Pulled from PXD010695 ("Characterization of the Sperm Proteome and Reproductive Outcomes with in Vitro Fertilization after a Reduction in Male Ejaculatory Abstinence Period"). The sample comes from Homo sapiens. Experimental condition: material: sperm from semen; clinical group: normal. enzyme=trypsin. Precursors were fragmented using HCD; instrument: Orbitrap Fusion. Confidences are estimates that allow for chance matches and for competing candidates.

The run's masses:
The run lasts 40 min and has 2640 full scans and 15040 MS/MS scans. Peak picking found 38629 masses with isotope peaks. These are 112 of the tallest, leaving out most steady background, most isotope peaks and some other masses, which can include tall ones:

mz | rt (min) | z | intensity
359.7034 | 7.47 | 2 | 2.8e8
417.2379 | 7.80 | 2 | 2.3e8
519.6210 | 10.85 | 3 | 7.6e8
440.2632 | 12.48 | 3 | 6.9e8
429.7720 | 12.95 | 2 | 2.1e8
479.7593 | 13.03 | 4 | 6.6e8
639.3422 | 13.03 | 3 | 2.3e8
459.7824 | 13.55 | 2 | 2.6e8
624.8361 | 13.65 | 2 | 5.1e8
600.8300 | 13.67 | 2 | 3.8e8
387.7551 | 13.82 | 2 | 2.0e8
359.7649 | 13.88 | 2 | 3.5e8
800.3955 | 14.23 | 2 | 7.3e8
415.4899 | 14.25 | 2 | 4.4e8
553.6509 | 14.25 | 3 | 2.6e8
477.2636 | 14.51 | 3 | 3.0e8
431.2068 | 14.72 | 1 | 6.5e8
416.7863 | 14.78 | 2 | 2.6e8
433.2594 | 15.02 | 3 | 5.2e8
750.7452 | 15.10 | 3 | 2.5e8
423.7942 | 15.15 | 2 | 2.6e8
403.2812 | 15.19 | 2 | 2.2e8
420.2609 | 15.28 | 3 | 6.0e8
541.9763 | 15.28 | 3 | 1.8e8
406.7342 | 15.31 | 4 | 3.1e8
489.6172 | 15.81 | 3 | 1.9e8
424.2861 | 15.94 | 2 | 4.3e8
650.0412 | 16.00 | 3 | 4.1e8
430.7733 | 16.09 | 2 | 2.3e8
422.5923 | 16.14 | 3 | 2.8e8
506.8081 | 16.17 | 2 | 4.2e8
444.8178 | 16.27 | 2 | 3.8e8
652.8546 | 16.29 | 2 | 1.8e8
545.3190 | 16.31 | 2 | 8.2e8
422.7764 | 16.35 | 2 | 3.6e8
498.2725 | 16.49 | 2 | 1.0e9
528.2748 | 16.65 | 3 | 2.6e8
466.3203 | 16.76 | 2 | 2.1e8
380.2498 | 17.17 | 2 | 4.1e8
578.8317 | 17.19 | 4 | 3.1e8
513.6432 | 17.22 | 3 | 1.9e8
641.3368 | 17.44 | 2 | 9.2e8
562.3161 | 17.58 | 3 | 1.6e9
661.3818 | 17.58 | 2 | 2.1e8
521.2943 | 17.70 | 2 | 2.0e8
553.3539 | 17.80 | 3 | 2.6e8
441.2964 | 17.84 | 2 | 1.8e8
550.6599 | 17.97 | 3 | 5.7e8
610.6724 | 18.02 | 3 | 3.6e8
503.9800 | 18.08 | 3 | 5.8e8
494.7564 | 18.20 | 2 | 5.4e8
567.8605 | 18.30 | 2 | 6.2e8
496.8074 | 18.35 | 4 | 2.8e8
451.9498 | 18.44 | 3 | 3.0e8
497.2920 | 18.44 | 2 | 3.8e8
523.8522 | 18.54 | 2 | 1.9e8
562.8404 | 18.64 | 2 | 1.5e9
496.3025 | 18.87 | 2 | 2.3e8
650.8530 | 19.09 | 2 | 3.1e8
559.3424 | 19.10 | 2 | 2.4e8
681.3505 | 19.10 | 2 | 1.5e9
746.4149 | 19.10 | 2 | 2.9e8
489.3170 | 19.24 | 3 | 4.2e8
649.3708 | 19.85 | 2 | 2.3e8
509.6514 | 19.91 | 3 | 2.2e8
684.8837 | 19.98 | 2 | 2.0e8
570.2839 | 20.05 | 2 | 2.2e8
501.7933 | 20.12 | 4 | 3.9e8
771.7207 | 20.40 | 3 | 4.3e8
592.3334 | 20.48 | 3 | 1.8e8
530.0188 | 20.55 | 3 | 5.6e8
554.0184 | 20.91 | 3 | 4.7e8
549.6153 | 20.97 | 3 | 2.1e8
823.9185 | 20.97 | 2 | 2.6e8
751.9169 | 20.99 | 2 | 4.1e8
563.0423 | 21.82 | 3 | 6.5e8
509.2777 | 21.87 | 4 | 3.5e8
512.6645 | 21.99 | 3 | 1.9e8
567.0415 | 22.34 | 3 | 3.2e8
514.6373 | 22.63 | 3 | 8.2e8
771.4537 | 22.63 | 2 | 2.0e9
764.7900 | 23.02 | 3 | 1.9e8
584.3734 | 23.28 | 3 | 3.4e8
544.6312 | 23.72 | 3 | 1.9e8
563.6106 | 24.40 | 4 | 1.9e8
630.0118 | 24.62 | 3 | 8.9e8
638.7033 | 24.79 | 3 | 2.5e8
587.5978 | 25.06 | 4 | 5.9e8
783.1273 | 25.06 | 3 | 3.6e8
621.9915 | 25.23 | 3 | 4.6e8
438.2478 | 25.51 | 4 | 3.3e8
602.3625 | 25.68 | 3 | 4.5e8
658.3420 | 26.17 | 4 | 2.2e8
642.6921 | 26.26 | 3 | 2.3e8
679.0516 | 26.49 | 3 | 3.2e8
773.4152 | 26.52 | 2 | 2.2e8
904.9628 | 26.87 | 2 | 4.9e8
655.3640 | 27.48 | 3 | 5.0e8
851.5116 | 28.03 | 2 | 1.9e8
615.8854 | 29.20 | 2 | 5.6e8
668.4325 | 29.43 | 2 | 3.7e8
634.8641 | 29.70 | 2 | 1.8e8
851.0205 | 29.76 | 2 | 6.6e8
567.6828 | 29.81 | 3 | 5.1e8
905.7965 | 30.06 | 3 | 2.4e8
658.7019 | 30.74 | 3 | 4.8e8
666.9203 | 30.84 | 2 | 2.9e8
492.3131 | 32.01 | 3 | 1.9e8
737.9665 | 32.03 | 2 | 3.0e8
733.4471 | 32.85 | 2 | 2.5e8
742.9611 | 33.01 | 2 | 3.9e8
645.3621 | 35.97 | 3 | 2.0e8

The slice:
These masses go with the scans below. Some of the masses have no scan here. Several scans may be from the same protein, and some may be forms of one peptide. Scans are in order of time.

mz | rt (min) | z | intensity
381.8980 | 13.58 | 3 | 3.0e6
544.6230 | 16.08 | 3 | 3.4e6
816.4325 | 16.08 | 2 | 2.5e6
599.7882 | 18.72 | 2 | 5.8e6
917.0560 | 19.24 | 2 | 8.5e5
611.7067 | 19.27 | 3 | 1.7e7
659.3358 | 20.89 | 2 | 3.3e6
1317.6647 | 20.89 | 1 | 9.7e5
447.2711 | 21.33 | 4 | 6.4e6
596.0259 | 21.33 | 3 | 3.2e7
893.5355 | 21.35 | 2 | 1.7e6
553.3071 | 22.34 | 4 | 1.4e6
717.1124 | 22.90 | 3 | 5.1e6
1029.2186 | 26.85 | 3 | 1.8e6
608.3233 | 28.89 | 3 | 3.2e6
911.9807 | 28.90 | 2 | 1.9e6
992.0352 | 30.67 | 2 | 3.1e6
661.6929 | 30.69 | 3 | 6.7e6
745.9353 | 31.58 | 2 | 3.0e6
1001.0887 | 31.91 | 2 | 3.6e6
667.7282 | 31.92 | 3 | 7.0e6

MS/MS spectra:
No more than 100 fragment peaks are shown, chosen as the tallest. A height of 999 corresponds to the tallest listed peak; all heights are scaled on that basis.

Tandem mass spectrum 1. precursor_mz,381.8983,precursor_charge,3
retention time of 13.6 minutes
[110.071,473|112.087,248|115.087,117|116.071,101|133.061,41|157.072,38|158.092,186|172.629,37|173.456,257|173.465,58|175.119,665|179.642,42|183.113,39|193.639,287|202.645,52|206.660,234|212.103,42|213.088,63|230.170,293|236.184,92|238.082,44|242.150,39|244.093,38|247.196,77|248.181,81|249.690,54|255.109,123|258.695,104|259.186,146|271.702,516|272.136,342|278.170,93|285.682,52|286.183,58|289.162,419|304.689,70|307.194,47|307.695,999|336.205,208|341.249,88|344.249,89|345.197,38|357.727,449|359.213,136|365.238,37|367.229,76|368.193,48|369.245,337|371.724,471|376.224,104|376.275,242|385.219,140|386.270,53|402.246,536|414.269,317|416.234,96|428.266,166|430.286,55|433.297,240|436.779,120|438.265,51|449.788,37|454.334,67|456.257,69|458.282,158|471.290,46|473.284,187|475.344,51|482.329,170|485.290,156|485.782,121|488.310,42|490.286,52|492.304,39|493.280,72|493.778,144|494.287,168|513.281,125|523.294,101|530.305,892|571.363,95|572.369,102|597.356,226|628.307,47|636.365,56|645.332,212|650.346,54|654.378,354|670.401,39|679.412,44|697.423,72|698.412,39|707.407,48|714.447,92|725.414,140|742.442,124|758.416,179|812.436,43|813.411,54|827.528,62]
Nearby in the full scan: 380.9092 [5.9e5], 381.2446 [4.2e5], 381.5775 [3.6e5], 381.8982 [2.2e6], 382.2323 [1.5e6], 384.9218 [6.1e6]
Fragment assignments: 112.09 [imm. R-17], 158.09 [y1-17], 175.12 [y1], 193.64 [b1^2], 230.17 [cleaved tag], 242.15 [int(GAL)], 244.09 [int(DGA)], 272.14 [y2-17], 289.16 [y2], 307.70 [b3^2], 336.21 [b4^2], 371.72 [b5^2], 376.22 [precursor-17^3], 385.22 [y3-17], 386.27 [b1], 402.25 [y3], 428.27 [b6^2], 456.26 [y4-17], 473.28 [y4], 482.33 [b2-17], 485.29 [b7^2], 513.28 [y5-17], 530.31 [y5], 597.36 [b3-17], 628.31 [y6-17], 645.33 [y6], 654.38 [b4-17], 714.45 [a5], 725.41 [b5-17], 742.44 [b5], 758.42 [y7]
Leading candidate: [TMT6plex]-RLDGALNR (tentative); [TMT6plex]-RLDGAINR (tentative)
The I/L forms fit the peaks equally well.
Protein: Phosphorylase b kinase regulatory subunit alpha, skeletal muscle isoform (PHKA1, P46020) (or a close relative)

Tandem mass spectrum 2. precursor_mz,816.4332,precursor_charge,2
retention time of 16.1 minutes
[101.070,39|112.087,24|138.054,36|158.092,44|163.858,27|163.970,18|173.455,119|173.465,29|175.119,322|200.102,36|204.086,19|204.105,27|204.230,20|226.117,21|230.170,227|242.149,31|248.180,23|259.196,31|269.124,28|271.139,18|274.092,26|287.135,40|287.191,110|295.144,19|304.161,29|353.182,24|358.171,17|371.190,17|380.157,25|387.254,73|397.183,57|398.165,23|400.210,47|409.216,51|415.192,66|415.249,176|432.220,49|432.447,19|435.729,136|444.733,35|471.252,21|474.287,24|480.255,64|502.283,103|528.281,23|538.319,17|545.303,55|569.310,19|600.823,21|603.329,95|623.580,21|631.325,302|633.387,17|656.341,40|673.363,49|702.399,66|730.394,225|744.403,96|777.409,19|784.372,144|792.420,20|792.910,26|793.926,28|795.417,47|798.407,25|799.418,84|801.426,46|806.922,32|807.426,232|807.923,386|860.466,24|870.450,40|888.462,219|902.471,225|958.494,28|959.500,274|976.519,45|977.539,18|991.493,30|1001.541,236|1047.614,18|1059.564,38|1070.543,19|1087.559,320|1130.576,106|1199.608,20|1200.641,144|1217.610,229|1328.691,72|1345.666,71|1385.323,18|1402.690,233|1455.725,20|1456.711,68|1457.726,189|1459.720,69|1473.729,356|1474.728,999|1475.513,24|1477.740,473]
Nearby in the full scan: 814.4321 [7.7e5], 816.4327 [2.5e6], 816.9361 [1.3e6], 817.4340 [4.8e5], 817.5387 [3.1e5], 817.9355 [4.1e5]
Fragment assignments: 101.07 [imm. Q], 112.09 [imm. R-17], 158.09 [y1-17], 175.12 [y1], 200.10 [int(AQ)], 230.17 [cleaved tag], 242.15 [int(QL)], 259.20 [a1], 271.14 [int(AAQ)], 287.14 [y2-17], 287.19 [b1], 304.16 [y2], 353.18 [int(LQE-18)], 358.17 [int(SAAQ)], 371.19 [int(LQE)], 387.25 [a2], 415.19 [y3-17], 415.25 [b2], 432.22 [y3], 474.29 [a3], 502.28 [b3], 528.28 [y4-17], 545.30 [y4], 603.33 [a4], 631.33 [b4], 656.34 [y5-17], 673.36 [y5], 702.40 [a5], 730.39 [b5], 744.40 [y6], 798.41 [y7-17], 799.42 [b6-18], 807.43 [precursor-18^2], 807.92 [precursor-17^2], 860.47 [a7], 870.45 [b7-18], 888.46 [b7], 902.47 [y8], 959.50 [b8], 1001.54 [y9], 1059.56 [a9], 1087.56 [b9], 1130.58 [y10], 1199.61 [y11-18], 1200.64 [b10], 1217.61 [y11], 1328.69 [b11], 1345.67 [y12]
Leading candidate: [TMT6plex]-GQSEVSAAQLQER (confident)
Protein: Growth arrest-specific protein 6 (GAS6, Q14393)

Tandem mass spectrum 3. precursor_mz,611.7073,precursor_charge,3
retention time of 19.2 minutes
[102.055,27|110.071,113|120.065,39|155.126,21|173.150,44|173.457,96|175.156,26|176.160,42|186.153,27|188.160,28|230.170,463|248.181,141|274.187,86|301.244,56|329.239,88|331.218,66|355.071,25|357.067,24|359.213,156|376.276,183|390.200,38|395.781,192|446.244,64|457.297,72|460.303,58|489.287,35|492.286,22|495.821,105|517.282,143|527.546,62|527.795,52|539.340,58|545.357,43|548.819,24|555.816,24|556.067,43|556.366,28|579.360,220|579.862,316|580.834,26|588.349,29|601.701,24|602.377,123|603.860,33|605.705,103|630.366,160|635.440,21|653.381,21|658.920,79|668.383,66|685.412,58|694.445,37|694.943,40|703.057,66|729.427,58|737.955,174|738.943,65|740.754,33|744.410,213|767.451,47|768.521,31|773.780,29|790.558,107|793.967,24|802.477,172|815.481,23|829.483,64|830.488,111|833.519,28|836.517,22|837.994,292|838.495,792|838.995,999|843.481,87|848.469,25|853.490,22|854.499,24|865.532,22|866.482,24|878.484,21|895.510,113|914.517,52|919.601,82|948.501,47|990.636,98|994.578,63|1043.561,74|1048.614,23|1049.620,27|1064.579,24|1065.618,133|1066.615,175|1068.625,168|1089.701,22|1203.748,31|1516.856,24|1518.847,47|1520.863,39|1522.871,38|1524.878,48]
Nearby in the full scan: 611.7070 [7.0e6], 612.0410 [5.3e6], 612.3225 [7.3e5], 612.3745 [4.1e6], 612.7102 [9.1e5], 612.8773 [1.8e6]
Fragment assignments: 102.06 [imm. E], 230.17 [cleaved tag], 331.22 [a1], 359.21 [b1], 376.28 [y1], 395.78 [y3^2], 446.24 [b2], 460.30 [y4^2], 489.29 [a3], 495.82 [y5^2], 517.28 [b3], 545.36 [y6^2], 602.38 [y7^2], 605.71 [precursor-18^3], 630.37 [b4], 658.92 [y8^2], 694.45 [y9^2], 694.94 [y9^2 isotope], 729.43 [b10^2], 737.96 [y10^2], 744.41 [b5], 790.56 [y3], 815.48 [a6], 843.48 [b6], 914.52 [b7], 919.60 [y4], 990.64 [y5], 1043.56 [b8], 1089.70 [y6], 1203.75 [y7]
Leading candidate: [TMT6plex]-ESAINVAEGK[TMT6plex]K[TMT6plex] (confident)
Protein: Stomatin-like protein 2, mitochondrial (STOML2, Q9UJZ1)

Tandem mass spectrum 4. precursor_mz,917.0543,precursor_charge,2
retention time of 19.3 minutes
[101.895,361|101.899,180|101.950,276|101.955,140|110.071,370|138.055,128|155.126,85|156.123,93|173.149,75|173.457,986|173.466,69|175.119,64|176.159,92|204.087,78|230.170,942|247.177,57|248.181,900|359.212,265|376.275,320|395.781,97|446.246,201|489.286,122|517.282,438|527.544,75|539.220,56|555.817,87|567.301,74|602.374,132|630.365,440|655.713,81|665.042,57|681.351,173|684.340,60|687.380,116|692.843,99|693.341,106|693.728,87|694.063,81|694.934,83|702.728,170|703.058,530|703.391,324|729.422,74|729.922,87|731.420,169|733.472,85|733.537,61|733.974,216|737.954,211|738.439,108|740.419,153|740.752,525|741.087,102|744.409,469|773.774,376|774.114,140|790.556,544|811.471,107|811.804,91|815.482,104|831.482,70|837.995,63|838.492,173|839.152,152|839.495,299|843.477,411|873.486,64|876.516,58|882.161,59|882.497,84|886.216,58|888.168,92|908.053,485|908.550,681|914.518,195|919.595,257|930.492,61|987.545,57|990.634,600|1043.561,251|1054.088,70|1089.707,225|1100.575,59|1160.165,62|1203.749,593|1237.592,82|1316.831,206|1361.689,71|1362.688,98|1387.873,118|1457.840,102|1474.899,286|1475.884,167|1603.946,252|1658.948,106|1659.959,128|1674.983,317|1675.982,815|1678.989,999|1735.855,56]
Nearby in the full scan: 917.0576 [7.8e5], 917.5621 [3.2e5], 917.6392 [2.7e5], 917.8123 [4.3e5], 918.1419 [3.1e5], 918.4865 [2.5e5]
Same neutral mass as scan 3, at another charge and at about the same time. The peaks in common include that scan's y1, y3, y4, y5, y6, y7, y7^2 and y10^2.
Fragment assignments: 230.17 [cleaved tag], 359.21 [b1], 376.28 [y1], 446.25 [b2], 489.29 [a3], 517.28 [b3], 602.37 [y7^2], 630.37 [b4], 729.42 [b10^2], 729.92 [b10^2 isotope], 733.54 [y2], 737.95 [y10^2], 744.41 [b5], 790.56 [y3], 815.48 [a6], 843.48 [b6], 908.05 [precursor-18^2], 908.55 [precursor-17^2], 914.52 [b7], 919.60 [y4], 990.63 [y5], 1043.56 [b8], 1089.71 [y6], 1100.58 [b9], 1203.75 [y7], 1316.83 [y8], 1387.87 [y9], 1457.84 [b10], 1474.90 [y10]
Leading candidate: [TMT6plex]-ESAINVAEGK[TMT6plex]K[TMT6plex] (confident)
Protein: Stomatin-like protein 2, mitochondrial (STOML2, Q9UJZ1)

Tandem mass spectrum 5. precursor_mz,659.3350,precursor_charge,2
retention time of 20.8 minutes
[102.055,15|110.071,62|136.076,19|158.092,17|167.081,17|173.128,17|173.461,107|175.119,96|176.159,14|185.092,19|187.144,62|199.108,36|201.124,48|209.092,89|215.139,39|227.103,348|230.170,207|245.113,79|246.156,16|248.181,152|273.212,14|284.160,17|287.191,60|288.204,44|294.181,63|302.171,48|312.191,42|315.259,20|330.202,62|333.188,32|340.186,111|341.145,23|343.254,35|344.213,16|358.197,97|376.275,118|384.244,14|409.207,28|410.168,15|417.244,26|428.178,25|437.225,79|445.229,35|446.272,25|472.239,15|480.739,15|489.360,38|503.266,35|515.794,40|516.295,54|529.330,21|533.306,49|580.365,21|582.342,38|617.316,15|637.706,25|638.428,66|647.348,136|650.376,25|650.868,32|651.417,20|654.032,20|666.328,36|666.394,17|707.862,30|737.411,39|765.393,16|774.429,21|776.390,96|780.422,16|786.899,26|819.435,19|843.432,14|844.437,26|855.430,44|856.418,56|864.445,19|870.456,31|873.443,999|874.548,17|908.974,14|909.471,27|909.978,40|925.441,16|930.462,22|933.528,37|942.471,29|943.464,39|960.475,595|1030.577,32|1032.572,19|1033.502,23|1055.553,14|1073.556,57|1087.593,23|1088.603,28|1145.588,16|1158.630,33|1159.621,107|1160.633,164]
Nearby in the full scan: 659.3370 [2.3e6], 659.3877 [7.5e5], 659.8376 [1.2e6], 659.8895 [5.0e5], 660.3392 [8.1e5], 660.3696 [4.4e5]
Fragment assignments: 102.06 [imm. E], 158.09 [y1-17], 167.08 [int(SP-18)], 173.13 [int(LS-28)], 175.12 [y1], 185.09 [int(SP)], 187.14 [int(TL-28)], 201.12 [int(LS)], 215.14 [int(TL)], 227.10 [b2-18], 245.11 [b2], 246.16 [y2], 284.16 [int(TLS-18)], 302.17 [int(TLS)], 330.20 [a3], 333.19 [y3], 340.19 [b3-18], 341.15 [int(PEN)], 358.20 [b3], 428.18 [int(SPEN)], 437.23 [y8^2], 445.23 [b4], 446.27 [y4], 480.74 [y9^2], 533.31 [y5], 647.35 [y6], 776.39 [y7], 855.43 [y8-18], 856.42 [y8-17], 873.44 [y8], 942.47 [y9-18], 960.48 [y9], 1055.55 [y10-18], 1073.56 [y10]
Leading candidate: [Acetyl]-TTLSPENSLSAR (confident)
Protein: TBC1 domain family member 21 (TBC1D21, Q8IYX1)

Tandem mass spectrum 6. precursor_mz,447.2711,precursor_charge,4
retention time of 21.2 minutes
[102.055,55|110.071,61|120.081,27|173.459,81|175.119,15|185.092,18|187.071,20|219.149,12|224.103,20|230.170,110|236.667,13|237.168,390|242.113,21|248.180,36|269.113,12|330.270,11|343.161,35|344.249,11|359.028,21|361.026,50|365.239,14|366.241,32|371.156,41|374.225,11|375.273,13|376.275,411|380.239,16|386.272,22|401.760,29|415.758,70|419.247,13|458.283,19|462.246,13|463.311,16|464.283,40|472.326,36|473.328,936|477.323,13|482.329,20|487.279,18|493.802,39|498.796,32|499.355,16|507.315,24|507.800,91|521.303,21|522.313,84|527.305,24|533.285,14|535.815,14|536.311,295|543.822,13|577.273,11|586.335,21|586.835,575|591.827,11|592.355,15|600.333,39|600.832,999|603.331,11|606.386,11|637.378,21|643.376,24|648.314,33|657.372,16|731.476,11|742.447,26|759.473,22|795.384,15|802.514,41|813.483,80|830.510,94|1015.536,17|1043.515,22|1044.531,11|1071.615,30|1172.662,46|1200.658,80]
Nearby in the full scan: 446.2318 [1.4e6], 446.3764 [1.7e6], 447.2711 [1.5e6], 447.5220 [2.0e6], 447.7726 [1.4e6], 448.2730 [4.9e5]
Fragment assignments: 102.06 [imm. E], 185.09 [int(PS)], 187.07 [int(GE)], 224.10 [int(PSG-18)], 230.17 [cleaved tag], 237.17 [y2^2], 242.11 [int(PSG)], 371.16 [int(PSGE)], 376.28 [y1], 380.24 [b4^2], 386.27 [b1], 415.76 [b5^2], 464.28 [b6^2], 473.33 [y2], 482.33 [b2-17], 498.80 [b7-18^2], 499.36 [b2], 507.80 [b7^2], 527.31 [b8-18^2], 536.31 [b8^2], 586.84 [y9-18^2], 591.83 [b9-18^2], 600.83 [b9^2], 657.37 [b10^2], 731.48 [a4], 742.45 [b4-17], 759.47 [b4], 802.51 [a5], 813.48 [b5-17], 830.51 [b5], 1071.62 [b8], 1172.66 [a9], 1200.66 [b9]
Leading candidate: [TMT6plex]-RIPYAPSGEIPK[TMT6plex] (confident)
Protein: UDP-glucose 6-dehydrogenase (UGDH, O60701)

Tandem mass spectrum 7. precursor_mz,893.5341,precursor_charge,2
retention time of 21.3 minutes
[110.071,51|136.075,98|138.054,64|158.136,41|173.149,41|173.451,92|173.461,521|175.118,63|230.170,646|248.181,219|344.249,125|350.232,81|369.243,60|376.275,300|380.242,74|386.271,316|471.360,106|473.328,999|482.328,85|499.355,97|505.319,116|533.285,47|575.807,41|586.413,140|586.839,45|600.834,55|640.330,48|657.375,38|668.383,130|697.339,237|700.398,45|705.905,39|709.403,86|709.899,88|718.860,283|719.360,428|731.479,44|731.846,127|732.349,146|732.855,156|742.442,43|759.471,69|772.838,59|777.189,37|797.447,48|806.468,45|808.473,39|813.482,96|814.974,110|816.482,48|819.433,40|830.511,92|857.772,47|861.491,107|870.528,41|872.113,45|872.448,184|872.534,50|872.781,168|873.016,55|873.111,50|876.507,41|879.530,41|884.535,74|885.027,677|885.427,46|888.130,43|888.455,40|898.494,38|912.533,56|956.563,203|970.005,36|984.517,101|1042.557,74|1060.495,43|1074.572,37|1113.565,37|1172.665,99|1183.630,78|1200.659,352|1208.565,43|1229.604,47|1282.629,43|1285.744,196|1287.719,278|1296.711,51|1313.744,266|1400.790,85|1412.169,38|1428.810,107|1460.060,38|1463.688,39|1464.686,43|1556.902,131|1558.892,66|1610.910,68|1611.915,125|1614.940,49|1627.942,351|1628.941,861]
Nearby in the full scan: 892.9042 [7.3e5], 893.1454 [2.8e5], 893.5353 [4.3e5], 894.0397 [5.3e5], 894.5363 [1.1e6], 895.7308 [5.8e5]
Same neutral mass as scan 6, at another charge and at about the same time. Shared peaks include scan 6's b2, b4, b5, b9, b9^2, b10^2, y1 and y2.
Fragment assignments: 136.08 [imm. Y], 230.17 [cleaved tag], 376.28 [y1], 386.27 [b1], 471.36 [a2], 473.33 [y2], 482.33 [b2-17], 499.36 [b2], 586.41 [y3], 600.83 [b9^2], 657.38 [b10^2], 705.91 [b11^2], 731.48 [a4], 742.44 [b4-17], 759.47 [b4], 813.48 [b5-17], 830.51 [b5], 884.54 [precursor-18^2], 885.03 [precursor-17^2], 956.56 [y7], 1172.67 [y9-18], 1183.63 [b9-17], 1200.66 [b9], 1285.74 [a10], 1287.72 [y10], 1296.71 [b10-17], 1313.74 [b10], 1400.79 [y11]
Leading candidate: [TMT6plex]-RIPYAPSGEIPK[TMT6plex] (confident)
Protein: UDP-glucose 6-dehydrogenase (UGDH, O60701)

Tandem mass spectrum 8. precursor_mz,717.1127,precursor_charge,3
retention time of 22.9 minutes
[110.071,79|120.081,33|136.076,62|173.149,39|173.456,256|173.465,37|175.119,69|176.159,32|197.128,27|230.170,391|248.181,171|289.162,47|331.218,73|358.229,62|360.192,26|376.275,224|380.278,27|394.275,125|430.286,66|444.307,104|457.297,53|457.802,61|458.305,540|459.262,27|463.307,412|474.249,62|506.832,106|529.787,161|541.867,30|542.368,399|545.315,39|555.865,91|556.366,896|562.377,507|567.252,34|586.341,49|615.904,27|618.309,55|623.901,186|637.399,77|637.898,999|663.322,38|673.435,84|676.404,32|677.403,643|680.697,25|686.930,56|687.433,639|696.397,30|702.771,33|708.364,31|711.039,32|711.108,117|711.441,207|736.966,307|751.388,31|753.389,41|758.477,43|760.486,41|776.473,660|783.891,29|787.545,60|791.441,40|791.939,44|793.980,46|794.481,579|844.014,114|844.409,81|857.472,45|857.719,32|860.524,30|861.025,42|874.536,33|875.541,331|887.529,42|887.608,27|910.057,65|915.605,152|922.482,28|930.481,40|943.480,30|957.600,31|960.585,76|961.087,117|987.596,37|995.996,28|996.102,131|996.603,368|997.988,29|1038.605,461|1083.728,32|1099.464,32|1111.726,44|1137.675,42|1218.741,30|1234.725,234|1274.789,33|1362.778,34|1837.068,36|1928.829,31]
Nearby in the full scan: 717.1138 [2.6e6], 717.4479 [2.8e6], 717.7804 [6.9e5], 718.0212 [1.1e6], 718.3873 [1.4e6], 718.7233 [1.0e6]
Fragment assignments: 136.08 [imm. Y], 197.13 [int(PV)], 230.17 [cleaved tag], 331.22 [b1], 360.19 [int(PVY)], 376.28 [y1], 394.28 [b3^2], 430.29 [b2], 458.31 [b4^2], 459.26 [int(PVYV)], 463.31 [y2], 506.83 [b5^2], 556.37 [b6^2], 562.38 [y3], 637.90 [b7^2], 677.40 [y4], 687.43 [b8^2], 711.11 [precursor-18^3], 711.44 [precursor-17^3], 736.97 [b9^2], 776.47 [y5], 787.55 [b3], 794.48 [b10^2], 844.01 [b11^2], 860.52 [y11^2], 861.03 [y11^2 isotope], 875.54 [y6], 887.53 [b12^2], 887.61 [a4], 910.06 [y12^2], 915.61 [b4], 1038.61 [y7], 1083.73 [a6], 1111.73 [b6], 1137.68 [y8], 1234.73 [y9], 1274.79 [b7], 1362.78 [y10]
Leading candidate: [TMT6plex]-TVK[TMT6plex]QPVYVVDVSK[TMT6plex] (confident)
Protein: NADH dehydrogenase [ubiquinone] 1 alpha subcomplex subunit 9, mitochondrial (NDUFA9, Q16795)

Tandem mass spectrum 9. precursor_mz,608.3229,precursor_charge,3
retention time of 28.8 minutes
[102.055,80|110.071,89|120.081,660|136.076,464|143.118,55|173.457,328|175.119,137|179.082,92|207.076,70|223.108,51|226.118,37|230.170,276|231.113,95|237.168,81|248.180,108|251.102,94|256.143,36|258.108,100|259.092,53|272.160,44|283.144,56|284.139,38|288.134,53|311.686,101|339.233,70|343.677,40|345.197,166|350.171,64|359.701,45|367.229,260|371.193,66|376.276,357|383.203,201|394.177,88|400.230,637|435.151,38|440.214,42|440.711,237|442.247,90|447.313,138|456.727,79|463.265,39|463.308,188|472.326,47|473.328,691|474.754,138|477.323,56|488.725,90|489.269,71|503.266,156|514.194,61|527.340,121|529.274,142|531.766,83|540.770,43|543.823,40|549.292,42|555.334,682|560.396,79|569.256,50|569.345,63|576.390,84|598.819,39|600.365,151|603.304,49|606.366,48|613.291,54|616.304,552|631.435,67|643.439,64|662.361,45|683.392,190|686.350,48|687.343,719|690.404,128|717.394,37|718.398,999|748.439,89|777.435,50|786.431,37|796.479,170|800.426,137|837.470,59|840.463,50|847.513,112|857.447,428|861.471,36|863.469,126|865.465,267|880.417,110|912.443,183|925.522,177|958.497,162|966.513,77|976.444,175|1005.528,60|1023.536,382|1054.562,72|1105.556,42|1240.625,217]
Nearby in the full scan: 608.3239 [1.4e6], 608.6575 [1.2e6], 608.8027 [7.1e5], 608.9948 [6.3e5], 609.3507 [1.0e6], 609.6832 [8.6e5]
Fragment assignments: 102.06 [imm. E], 120.08 [imm. F], 136.08 [imm. Y], 175.12 [y1], 226.12 [int(PGA)], 230.17 [cleaved tag], 272.16 [int(TGL)], 345.20 [b1], 383.20 [y4-17], 400.23 [y4], 442.25 [b2], 527.34 [a3], 529.27 [y5], 555.33 [b3], 616.30 [y6], 687.34 [y7], 690.40 [a4], 718.40 [b4], 800.43 [y8], 837.47 [a5], 857.45 [y9], 865.47 [b5], 958.50 [y10], 966.51 [b6], 1005.53 [b7-18], 1023.54 [b7], 1105.56 [y11]
Leading candidate: [TMT6plex]-DPIYFTGLASEPGAR (confident)
Protein: Sortilin (SORT1, Q99523)

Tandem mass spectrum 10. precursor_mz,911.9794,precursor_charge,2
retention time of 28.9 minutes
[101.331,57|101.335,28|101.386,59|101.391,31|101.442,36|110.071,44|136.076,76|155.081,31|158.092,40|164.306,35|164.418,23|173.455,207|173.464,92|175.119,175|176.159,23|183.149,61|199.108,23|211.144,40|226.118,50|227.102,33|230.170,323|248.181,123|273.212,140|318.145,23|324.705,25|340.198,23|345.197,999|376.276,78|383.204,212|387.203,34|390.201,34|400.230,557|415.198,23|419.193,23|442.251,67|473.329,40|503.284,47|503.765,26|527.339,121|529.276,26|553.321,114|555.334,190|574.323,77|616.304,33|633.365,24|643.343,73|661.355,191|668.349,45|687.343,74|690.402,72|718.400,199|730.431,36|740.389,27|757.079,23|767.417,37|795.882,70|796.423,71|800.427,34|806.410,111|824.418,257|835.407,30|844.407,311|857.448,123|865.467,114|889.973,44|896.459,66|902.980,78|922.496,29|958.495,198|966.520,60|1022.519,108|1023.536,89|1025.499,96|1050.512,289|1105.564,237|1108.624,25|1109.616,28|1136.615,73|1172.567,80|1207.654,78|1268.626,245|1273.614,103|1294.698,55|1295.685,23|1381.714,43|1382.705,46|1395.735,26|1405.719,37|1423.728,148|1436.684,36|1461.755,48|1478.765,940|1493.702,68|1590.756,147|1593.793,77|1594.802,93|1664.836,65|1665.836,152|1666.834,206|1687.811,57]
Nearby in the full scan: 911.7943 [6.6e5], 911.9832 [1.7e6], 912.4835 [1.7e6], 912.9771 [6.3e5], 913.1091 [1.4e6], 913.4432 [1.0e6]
The same neutral mass as scan 9, at another charge and at about the same time. Recurring here: scan 9's y4, y5, y6, y7, y8, y9, y10 and y11.
Fragment assignments: 136.08 [imm. Y], 155.08 [int(PG)], 158.09 [y1-17], 175.12 [y1], 183.15 [int(PI-28)], 199.11 [int(EP-28)], 211.14 [int(PI)], 226.12 [int(PGA)], 227.10 [int(EP)], 230.17 [cleaved tag], 345.20 [b1], 383.20 [y4-17], 400.23 [y4], 442.25 [b2], 527.34 [a3], 529.28 [y5], 555.33 [b3], 616.30 [y6], 687.34 [y7], 690.40 [a4], 718.40 [b4], 800.43 [y8], 857.45 [y9], 865.47 [b5], 902.98 [precursor-18^2], 958.50 [y10], 966.52 [b6], 1023.54 [b7], 1105.56 [y11], 1108.62 [a8], 1136.62 [b8], 1207.65 [b9], 1268.63 [y12], 1294.70 [b10], 1381.71 [y13], 1382.71 [y13 isotope], 1395.74 [a11], 1405.72 [b11-18], 1423.73 [b11], 1478.77 [y14]
Leading candidate: [TMT6plex]-DPIYFTGLASEPGAR (confident)
Protein: Sortilin (SORT1, Q99523)

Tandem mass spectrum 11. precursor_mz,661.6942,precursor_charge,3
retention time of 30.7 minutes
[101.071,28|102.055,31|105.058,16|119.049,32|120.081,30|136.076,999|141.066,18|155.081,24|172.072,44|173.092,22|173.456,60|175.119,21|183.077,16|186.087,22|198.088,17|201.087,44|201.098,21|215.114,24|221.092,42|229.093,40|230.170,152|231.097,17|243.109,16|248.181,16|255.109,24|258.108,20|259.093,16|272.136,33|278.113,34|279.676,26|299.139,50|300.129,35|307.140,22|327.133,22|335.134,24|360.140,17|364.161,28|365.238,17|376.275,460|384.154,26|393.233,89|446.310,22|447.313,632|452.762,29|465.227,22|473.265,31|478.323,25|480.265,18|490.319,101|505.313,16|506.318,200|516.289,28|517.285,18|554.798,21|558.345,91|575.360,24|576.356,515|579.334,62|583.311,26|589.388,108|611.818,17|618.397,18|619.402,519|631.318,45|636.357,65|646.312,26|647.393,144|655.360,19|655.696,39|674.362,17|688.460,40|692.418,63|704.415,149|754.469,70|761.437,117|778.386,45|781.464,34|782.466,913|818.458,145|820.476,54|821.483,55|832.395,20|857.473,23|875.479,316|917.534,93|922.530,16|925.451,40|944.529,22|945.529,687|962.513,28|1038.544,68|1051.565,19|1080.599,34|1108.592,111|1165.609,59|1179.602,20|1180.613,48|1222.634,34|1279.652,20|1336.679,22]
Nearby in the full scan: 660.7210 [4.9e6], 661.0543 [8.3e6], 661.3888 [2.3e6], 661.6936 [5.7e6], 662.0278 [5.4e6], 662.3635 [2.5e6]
Fragment assignments: 102.06 [imm. E], 136.08 [imm. Y], 172.07 [int(GGG)], 173.09 [int(AE-28)], 183.08 [int(AE-18)], 186.09 [int(GGA)], 201.09 [int(AE)], 221.09 [int(YG)], 229.09 [int(GGGG)], 230.17 [cleaved tag], 243.11 [int(GGGA)], 258.11 [int(GAE)], 278.11 [int(YGG)], 279.68 [y3-18^2], 299.14 [int(YY-28)], 327.13 [int(YY)], 335.13 [int(YGGG)], 365.24 [a1], 376.28 [y1], 384.15 [int(YYG)], 393.23 [b1], 447.31 [y2], 478.32 [a2], 506.32 [b2], 558.35 [y3-18], 576.36 [y3], 619.40 [b3], 647.39 [y4], 655.70 [precursor-18^3], 704.42 [y5], 754.47 [a4], 761.44 [y6], 782.47 [b4], 818.46 [y7], 857.47 [y8-18], 875.48 [y8], 917.53 [a5], 945.53 [b5], 1038.54 [y9], 1080.60 [a6], 1108.59 [b6], 1165.61 [b7], 1222.63 [b8], 1279.65 [b9], 1336.68 [b10]
Leading candidate: [TMT6plex]-YLLYYYGGGGAEAK[TMT6plex] (confident)
Protein: Mitochondrial pyruvate carrier 1-like protein (MPC1L, P0DKB6)

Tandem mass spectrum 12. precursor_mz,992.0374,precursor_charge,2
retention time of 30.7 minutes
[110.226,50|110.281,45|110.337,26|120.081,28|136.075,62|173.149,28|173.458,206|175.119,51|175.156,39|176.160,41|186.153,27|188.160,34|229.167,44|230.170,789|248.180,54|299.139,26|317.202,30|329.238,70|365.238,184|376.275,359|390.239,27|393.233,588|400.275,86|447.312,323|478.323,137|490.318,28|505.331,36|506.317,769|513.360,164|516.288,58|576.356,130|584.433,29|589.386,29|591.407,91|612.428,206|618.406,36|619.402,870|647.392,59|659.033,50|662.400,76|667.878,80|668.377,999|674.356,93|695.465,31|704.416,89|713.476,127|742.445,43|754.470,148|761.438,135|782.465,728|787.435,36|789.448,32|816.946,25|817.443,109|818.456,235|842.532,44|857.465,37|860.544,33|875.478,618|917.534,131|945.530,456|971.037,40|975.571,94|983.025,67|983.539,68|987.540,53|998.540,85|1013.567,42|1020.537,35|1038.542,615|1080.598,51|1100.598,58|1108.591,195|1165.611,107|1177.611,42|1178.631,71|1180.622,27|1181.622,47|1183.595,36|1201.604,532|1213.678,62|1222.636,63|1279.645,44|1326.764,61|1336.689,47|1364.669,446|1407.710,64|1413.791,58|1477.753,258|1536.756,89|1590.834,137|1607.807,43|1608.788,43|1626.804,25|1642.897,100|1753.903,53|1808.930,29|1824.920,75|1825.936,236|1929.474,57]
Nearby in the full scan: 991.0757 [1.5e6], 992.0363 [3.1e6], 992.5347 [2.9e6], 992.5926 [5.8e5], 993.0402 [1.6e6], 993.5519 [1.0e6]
The same neutral mass as scan 11, at another charge and at about the same time. Shared peaks include that scan's y2, y3, y4, y5, y6, y7, y8 and y9.
Fragment assignments: 136.08 [imm. Y], 230.17 [cleaved tag], 365.24 [a1], 376.28 [y1], 390.24 [int(LLY)], 393.23 [b1], 447.31 [y2], 478.32 [a2], 506.32 [b2], 576.36 [y3], 591.41 [a3], 619.40 [b3], 647.39 [y4], 704.42 [y5], 754.47 [a4], 761.44 [y6], 782.47 [b4], 818.46 [y7], 857.47 [y8-18], 875.48 [y8], 917.53 [a5], 945.53 [b5], 983.03 [precursor-18^2], 1020.54 [y9-18], 1038.54 [y9], 1080.60 [a6], 1108.59 [b6], 1165.61 [b7], 1183.60 [y10-18], 1201.60 [y10], 1222.64 [b8], 1279.65 [b9], 1336.69 [b10], 1364.67 [y11], 1407.71 [b11], 1477.75 [y12], 1536.76 [b12], 1590.83 [y13], 1607.81 [b13]
Leading candidate: [TMT6plex]-YLLYYYGGGGAEAK[TMT6plex] (confident)
Protein: Mitochondrial pyruvate carrier 1-like protein (MPC1L, P0DKB6)

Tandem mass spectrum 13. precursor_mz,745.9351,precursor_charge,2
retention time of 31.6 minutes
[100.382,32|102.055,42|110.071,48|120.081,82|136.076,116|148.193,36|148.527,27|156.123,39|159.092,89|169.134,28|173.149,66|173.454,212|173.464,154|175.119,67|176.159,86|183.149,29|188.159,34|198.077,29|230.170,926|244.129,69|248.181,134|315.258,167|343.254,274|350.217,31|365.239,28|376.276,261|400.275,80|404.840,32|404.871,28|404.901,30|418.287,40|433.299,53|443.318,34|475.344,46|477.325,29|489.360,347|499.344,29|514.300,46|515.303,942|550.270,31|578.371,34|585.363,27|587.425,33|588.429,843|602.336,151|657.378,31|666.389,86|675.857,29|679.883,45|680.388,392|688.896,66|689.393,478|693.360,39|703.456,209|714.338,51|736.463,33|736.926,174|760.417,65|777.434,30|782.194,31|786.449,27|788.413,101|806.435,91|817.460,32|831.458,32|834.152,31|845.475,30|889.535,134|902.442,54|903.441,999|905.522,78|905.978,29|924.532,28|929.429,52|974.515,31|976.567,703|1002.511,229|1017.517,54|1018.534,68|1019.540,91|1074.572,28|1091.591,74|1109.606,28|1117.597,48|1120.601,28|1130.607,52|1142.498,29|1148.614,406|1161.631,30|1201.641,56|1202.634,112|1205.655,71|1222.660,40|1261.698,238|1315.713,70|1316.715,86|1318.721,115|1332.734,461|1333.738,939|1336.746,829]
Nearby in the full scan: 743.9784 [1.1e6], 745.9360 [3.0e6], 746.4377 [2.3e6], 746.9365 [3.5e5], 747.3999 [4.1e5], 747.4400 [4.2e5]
Fragment assignments: 159.09 [imm. W], 230.17 [cleaved tag], 315.26 [a1], 343.25 [b1], 400.28 [b2], 489.36 [y2], 515.30 [b3], 588.43 [y3], 602.34 [b4], 680.39 [b8^2], 703.46 [y4], 736.93 [precursor-18^2], 760.42 [a5], 788.41 [b5], 889.54 [y5], 903.44 [b6], 974.52 [a7], 976.57 [y6], 1002.51 [b7], 1074.57 [y7-17], 1091.59 [y7], 1130.61 [y8-18], 1148.61 [y8]
Leading candidate: [TMT6plex]-LGDSWDVK[TMT6plex]L (confident)
Protein: Pancreatic adenocarcinoma up-regulated factor (ZG16B, Q96DA0)

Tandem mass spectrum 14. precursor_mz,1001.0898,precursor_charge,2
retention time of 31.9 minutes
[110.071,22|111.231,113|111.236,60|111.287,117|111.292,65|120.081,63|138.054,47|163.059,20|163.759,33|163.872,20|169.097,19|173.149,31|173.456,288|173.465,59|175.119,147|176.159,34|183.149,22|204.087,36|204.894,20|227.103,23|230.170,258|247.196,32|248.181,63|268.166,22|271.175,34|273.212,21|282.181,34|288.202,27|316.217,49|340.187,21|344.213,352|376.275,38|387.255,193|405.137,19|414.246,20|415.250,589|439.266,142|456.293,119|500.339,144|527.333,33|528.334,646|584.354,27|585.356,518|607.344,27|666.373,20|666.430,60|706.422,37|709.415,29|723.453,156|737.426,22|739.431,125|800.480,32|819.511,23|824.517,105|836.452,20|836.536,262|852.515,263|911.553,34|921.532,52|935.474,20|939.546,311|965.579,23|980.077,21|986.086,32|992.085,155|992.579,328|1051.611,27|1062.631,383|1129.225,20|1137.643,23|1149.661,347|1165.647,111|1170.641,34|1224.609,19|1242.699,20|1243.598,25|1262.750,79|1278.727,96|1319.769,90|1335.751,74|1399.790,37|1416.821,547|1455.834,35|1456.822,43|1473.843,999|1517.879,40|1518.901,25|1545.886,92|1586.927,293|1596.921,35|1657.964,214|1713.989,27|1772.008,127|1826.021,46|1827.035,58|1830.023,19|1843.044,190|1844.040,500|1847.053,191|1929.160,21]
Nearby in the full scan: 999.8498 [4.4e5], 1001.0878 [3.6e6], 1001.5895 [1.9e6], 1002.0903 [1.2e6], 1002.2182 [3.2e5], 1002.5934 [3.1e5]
Fragment assignments: 169.10 [int(PA)], 175.12 [y1], 227.10 [int(PE)], 230.17 [cleaved tag], 268.17 [int(LGP)], 271.18 [y2-17], 282.18 [int(LPA)], 288.20 [y2], 316.22 [a1], 340.19 [int(PEL)], 344.21 [b1], 387.26 [a2], 415.25 [b2], 439.27 [y4-17], 456.29 [y4], 500.34 [a3], 528.33 [b3], 585.36 [b4], 607.34 [int(PELGPL)], 666.43 [y6], 706.42 [y7-17], 723.45 [y7], 737.43 [y15^2], 739.43 [b6], 819.51 [y8-17], 824.52 [a7], 836.54 [y8], 852.52 [b7], 911.55 [a8], 921.53 [b8-18], 939.55 [b8], 965.58 [y9], 992.09 [precursor-18^2], 992.58 [precursor-17^2], 1062.63 [y10], 1137.64 [a10], 1149.66 [y11], 1165.65 [b10], 1262.75 [y12], 1278.73 [b11], 1319.77 [y13], 1335.75 [b12], 1399.79 [y14-17], 1416.82 [y14], 1455.83 [y15-18], 1456.82 [y15-17], 1473.84 [y15], 1545.89 [b14], 1586.93 [y16], 1657.96 [y17], 1713.99 [b16]
Leading candidate: [TMT6plex]-NALGPGLSPELGPLPALR (confident)
Protein: Leucine-rich repeat-containing protein 47 (LRRC47, Q8N1G4)

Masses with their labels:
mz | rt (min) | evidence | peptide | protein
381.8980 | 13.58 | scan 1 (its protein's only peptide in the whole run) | [TMT6plex]-RLDGALNR (I or L uncertain) | PHKA1 (or a close relative) (rests on one peptide)
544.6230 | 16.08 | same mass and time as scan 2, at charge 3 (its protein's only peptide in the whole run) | [TMT6plex]-GQSEVSAAQLQER | GAS6 (rests on one peptide)
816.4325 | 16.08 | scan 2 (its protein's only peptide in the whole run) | [TMT6plex]-GQSEVSAAQLQER | GAS6 (rests on one peptide)
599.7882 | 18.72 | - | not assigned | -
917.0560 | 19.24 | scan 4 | [TMT6plex]-ESAINVAEGK[TMT6plex]K[TMT6plex] | STOML2
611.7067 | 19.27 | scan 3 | [TMT6plex]-ESAINVAEGK[TMT6plex]K[TMT6plex] | STOML2
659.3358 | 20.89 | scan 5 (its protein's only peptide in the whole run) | [Acetyl]-TTLSPENSLSAR | TBC1D21 (rests on one peptide)
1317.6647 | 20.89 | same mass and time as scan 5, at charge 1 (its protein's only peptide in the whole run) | [Acetyl]-TTLSPENSLSAR | TBC1D21 (rests on one peptide)
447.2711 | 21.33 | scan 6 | [TMT6plex]-RIPYAPSGEIPK[TMT6plex] | UGDH
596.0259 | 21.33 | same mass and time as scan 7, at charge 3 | [TMT6plex]-RIPYAPSGEIPK[TMT6plex] | UGDH
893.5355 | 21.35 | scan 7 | [TMT6plex]-RIPYAPSGEIPK[TMT6plex] | UGDH
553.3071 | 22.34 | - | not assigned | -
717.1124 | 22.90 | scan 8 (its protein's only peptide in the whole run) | [TMT6plex]-TVK[TMT6plex]QPVYVVDVSK[TMT6plex] | NDUFA9 (rests on one peptide)
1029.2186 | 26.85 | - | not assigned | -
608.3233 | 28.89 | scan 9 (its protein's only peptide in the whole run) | [TMT6plex]-DPIYFTGLASEPGAR | SORT1 (rests on one peptide)
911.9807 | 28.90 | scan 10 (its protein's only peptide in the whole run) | [TMT6plex]-DPIYFTGLASEPGAR | SORT1 (rests on one peptide)
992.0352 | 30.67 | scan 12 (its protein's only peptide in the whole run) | [TMT6plex]-YLLYYYGGGGAEAK[TMT6plex] | MPC1L (rests on one peptide)
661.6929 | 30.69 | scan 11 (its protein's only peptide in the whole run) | [TMT6plex]-YLLYYYGGGGAEAK[TMT6plex] | MPC1L (rests on one peptide)
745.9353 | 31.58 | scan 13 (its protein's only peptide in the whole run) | [TMT6plex]-LGDSWDVK[TMT6plex]L | ZG16B (rests on one peptide)
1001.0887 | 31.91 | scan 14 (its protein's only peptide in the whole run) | [TMT6plex]-NALGPGLSPELGPLPALR | LRRC47 (rests on one peptide)
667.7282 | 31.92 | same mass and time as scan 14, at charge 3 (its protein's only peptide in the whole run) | [TMT6plex]-NALGPGLSPELGPLPALR | LRRC47 (rests on one peptide)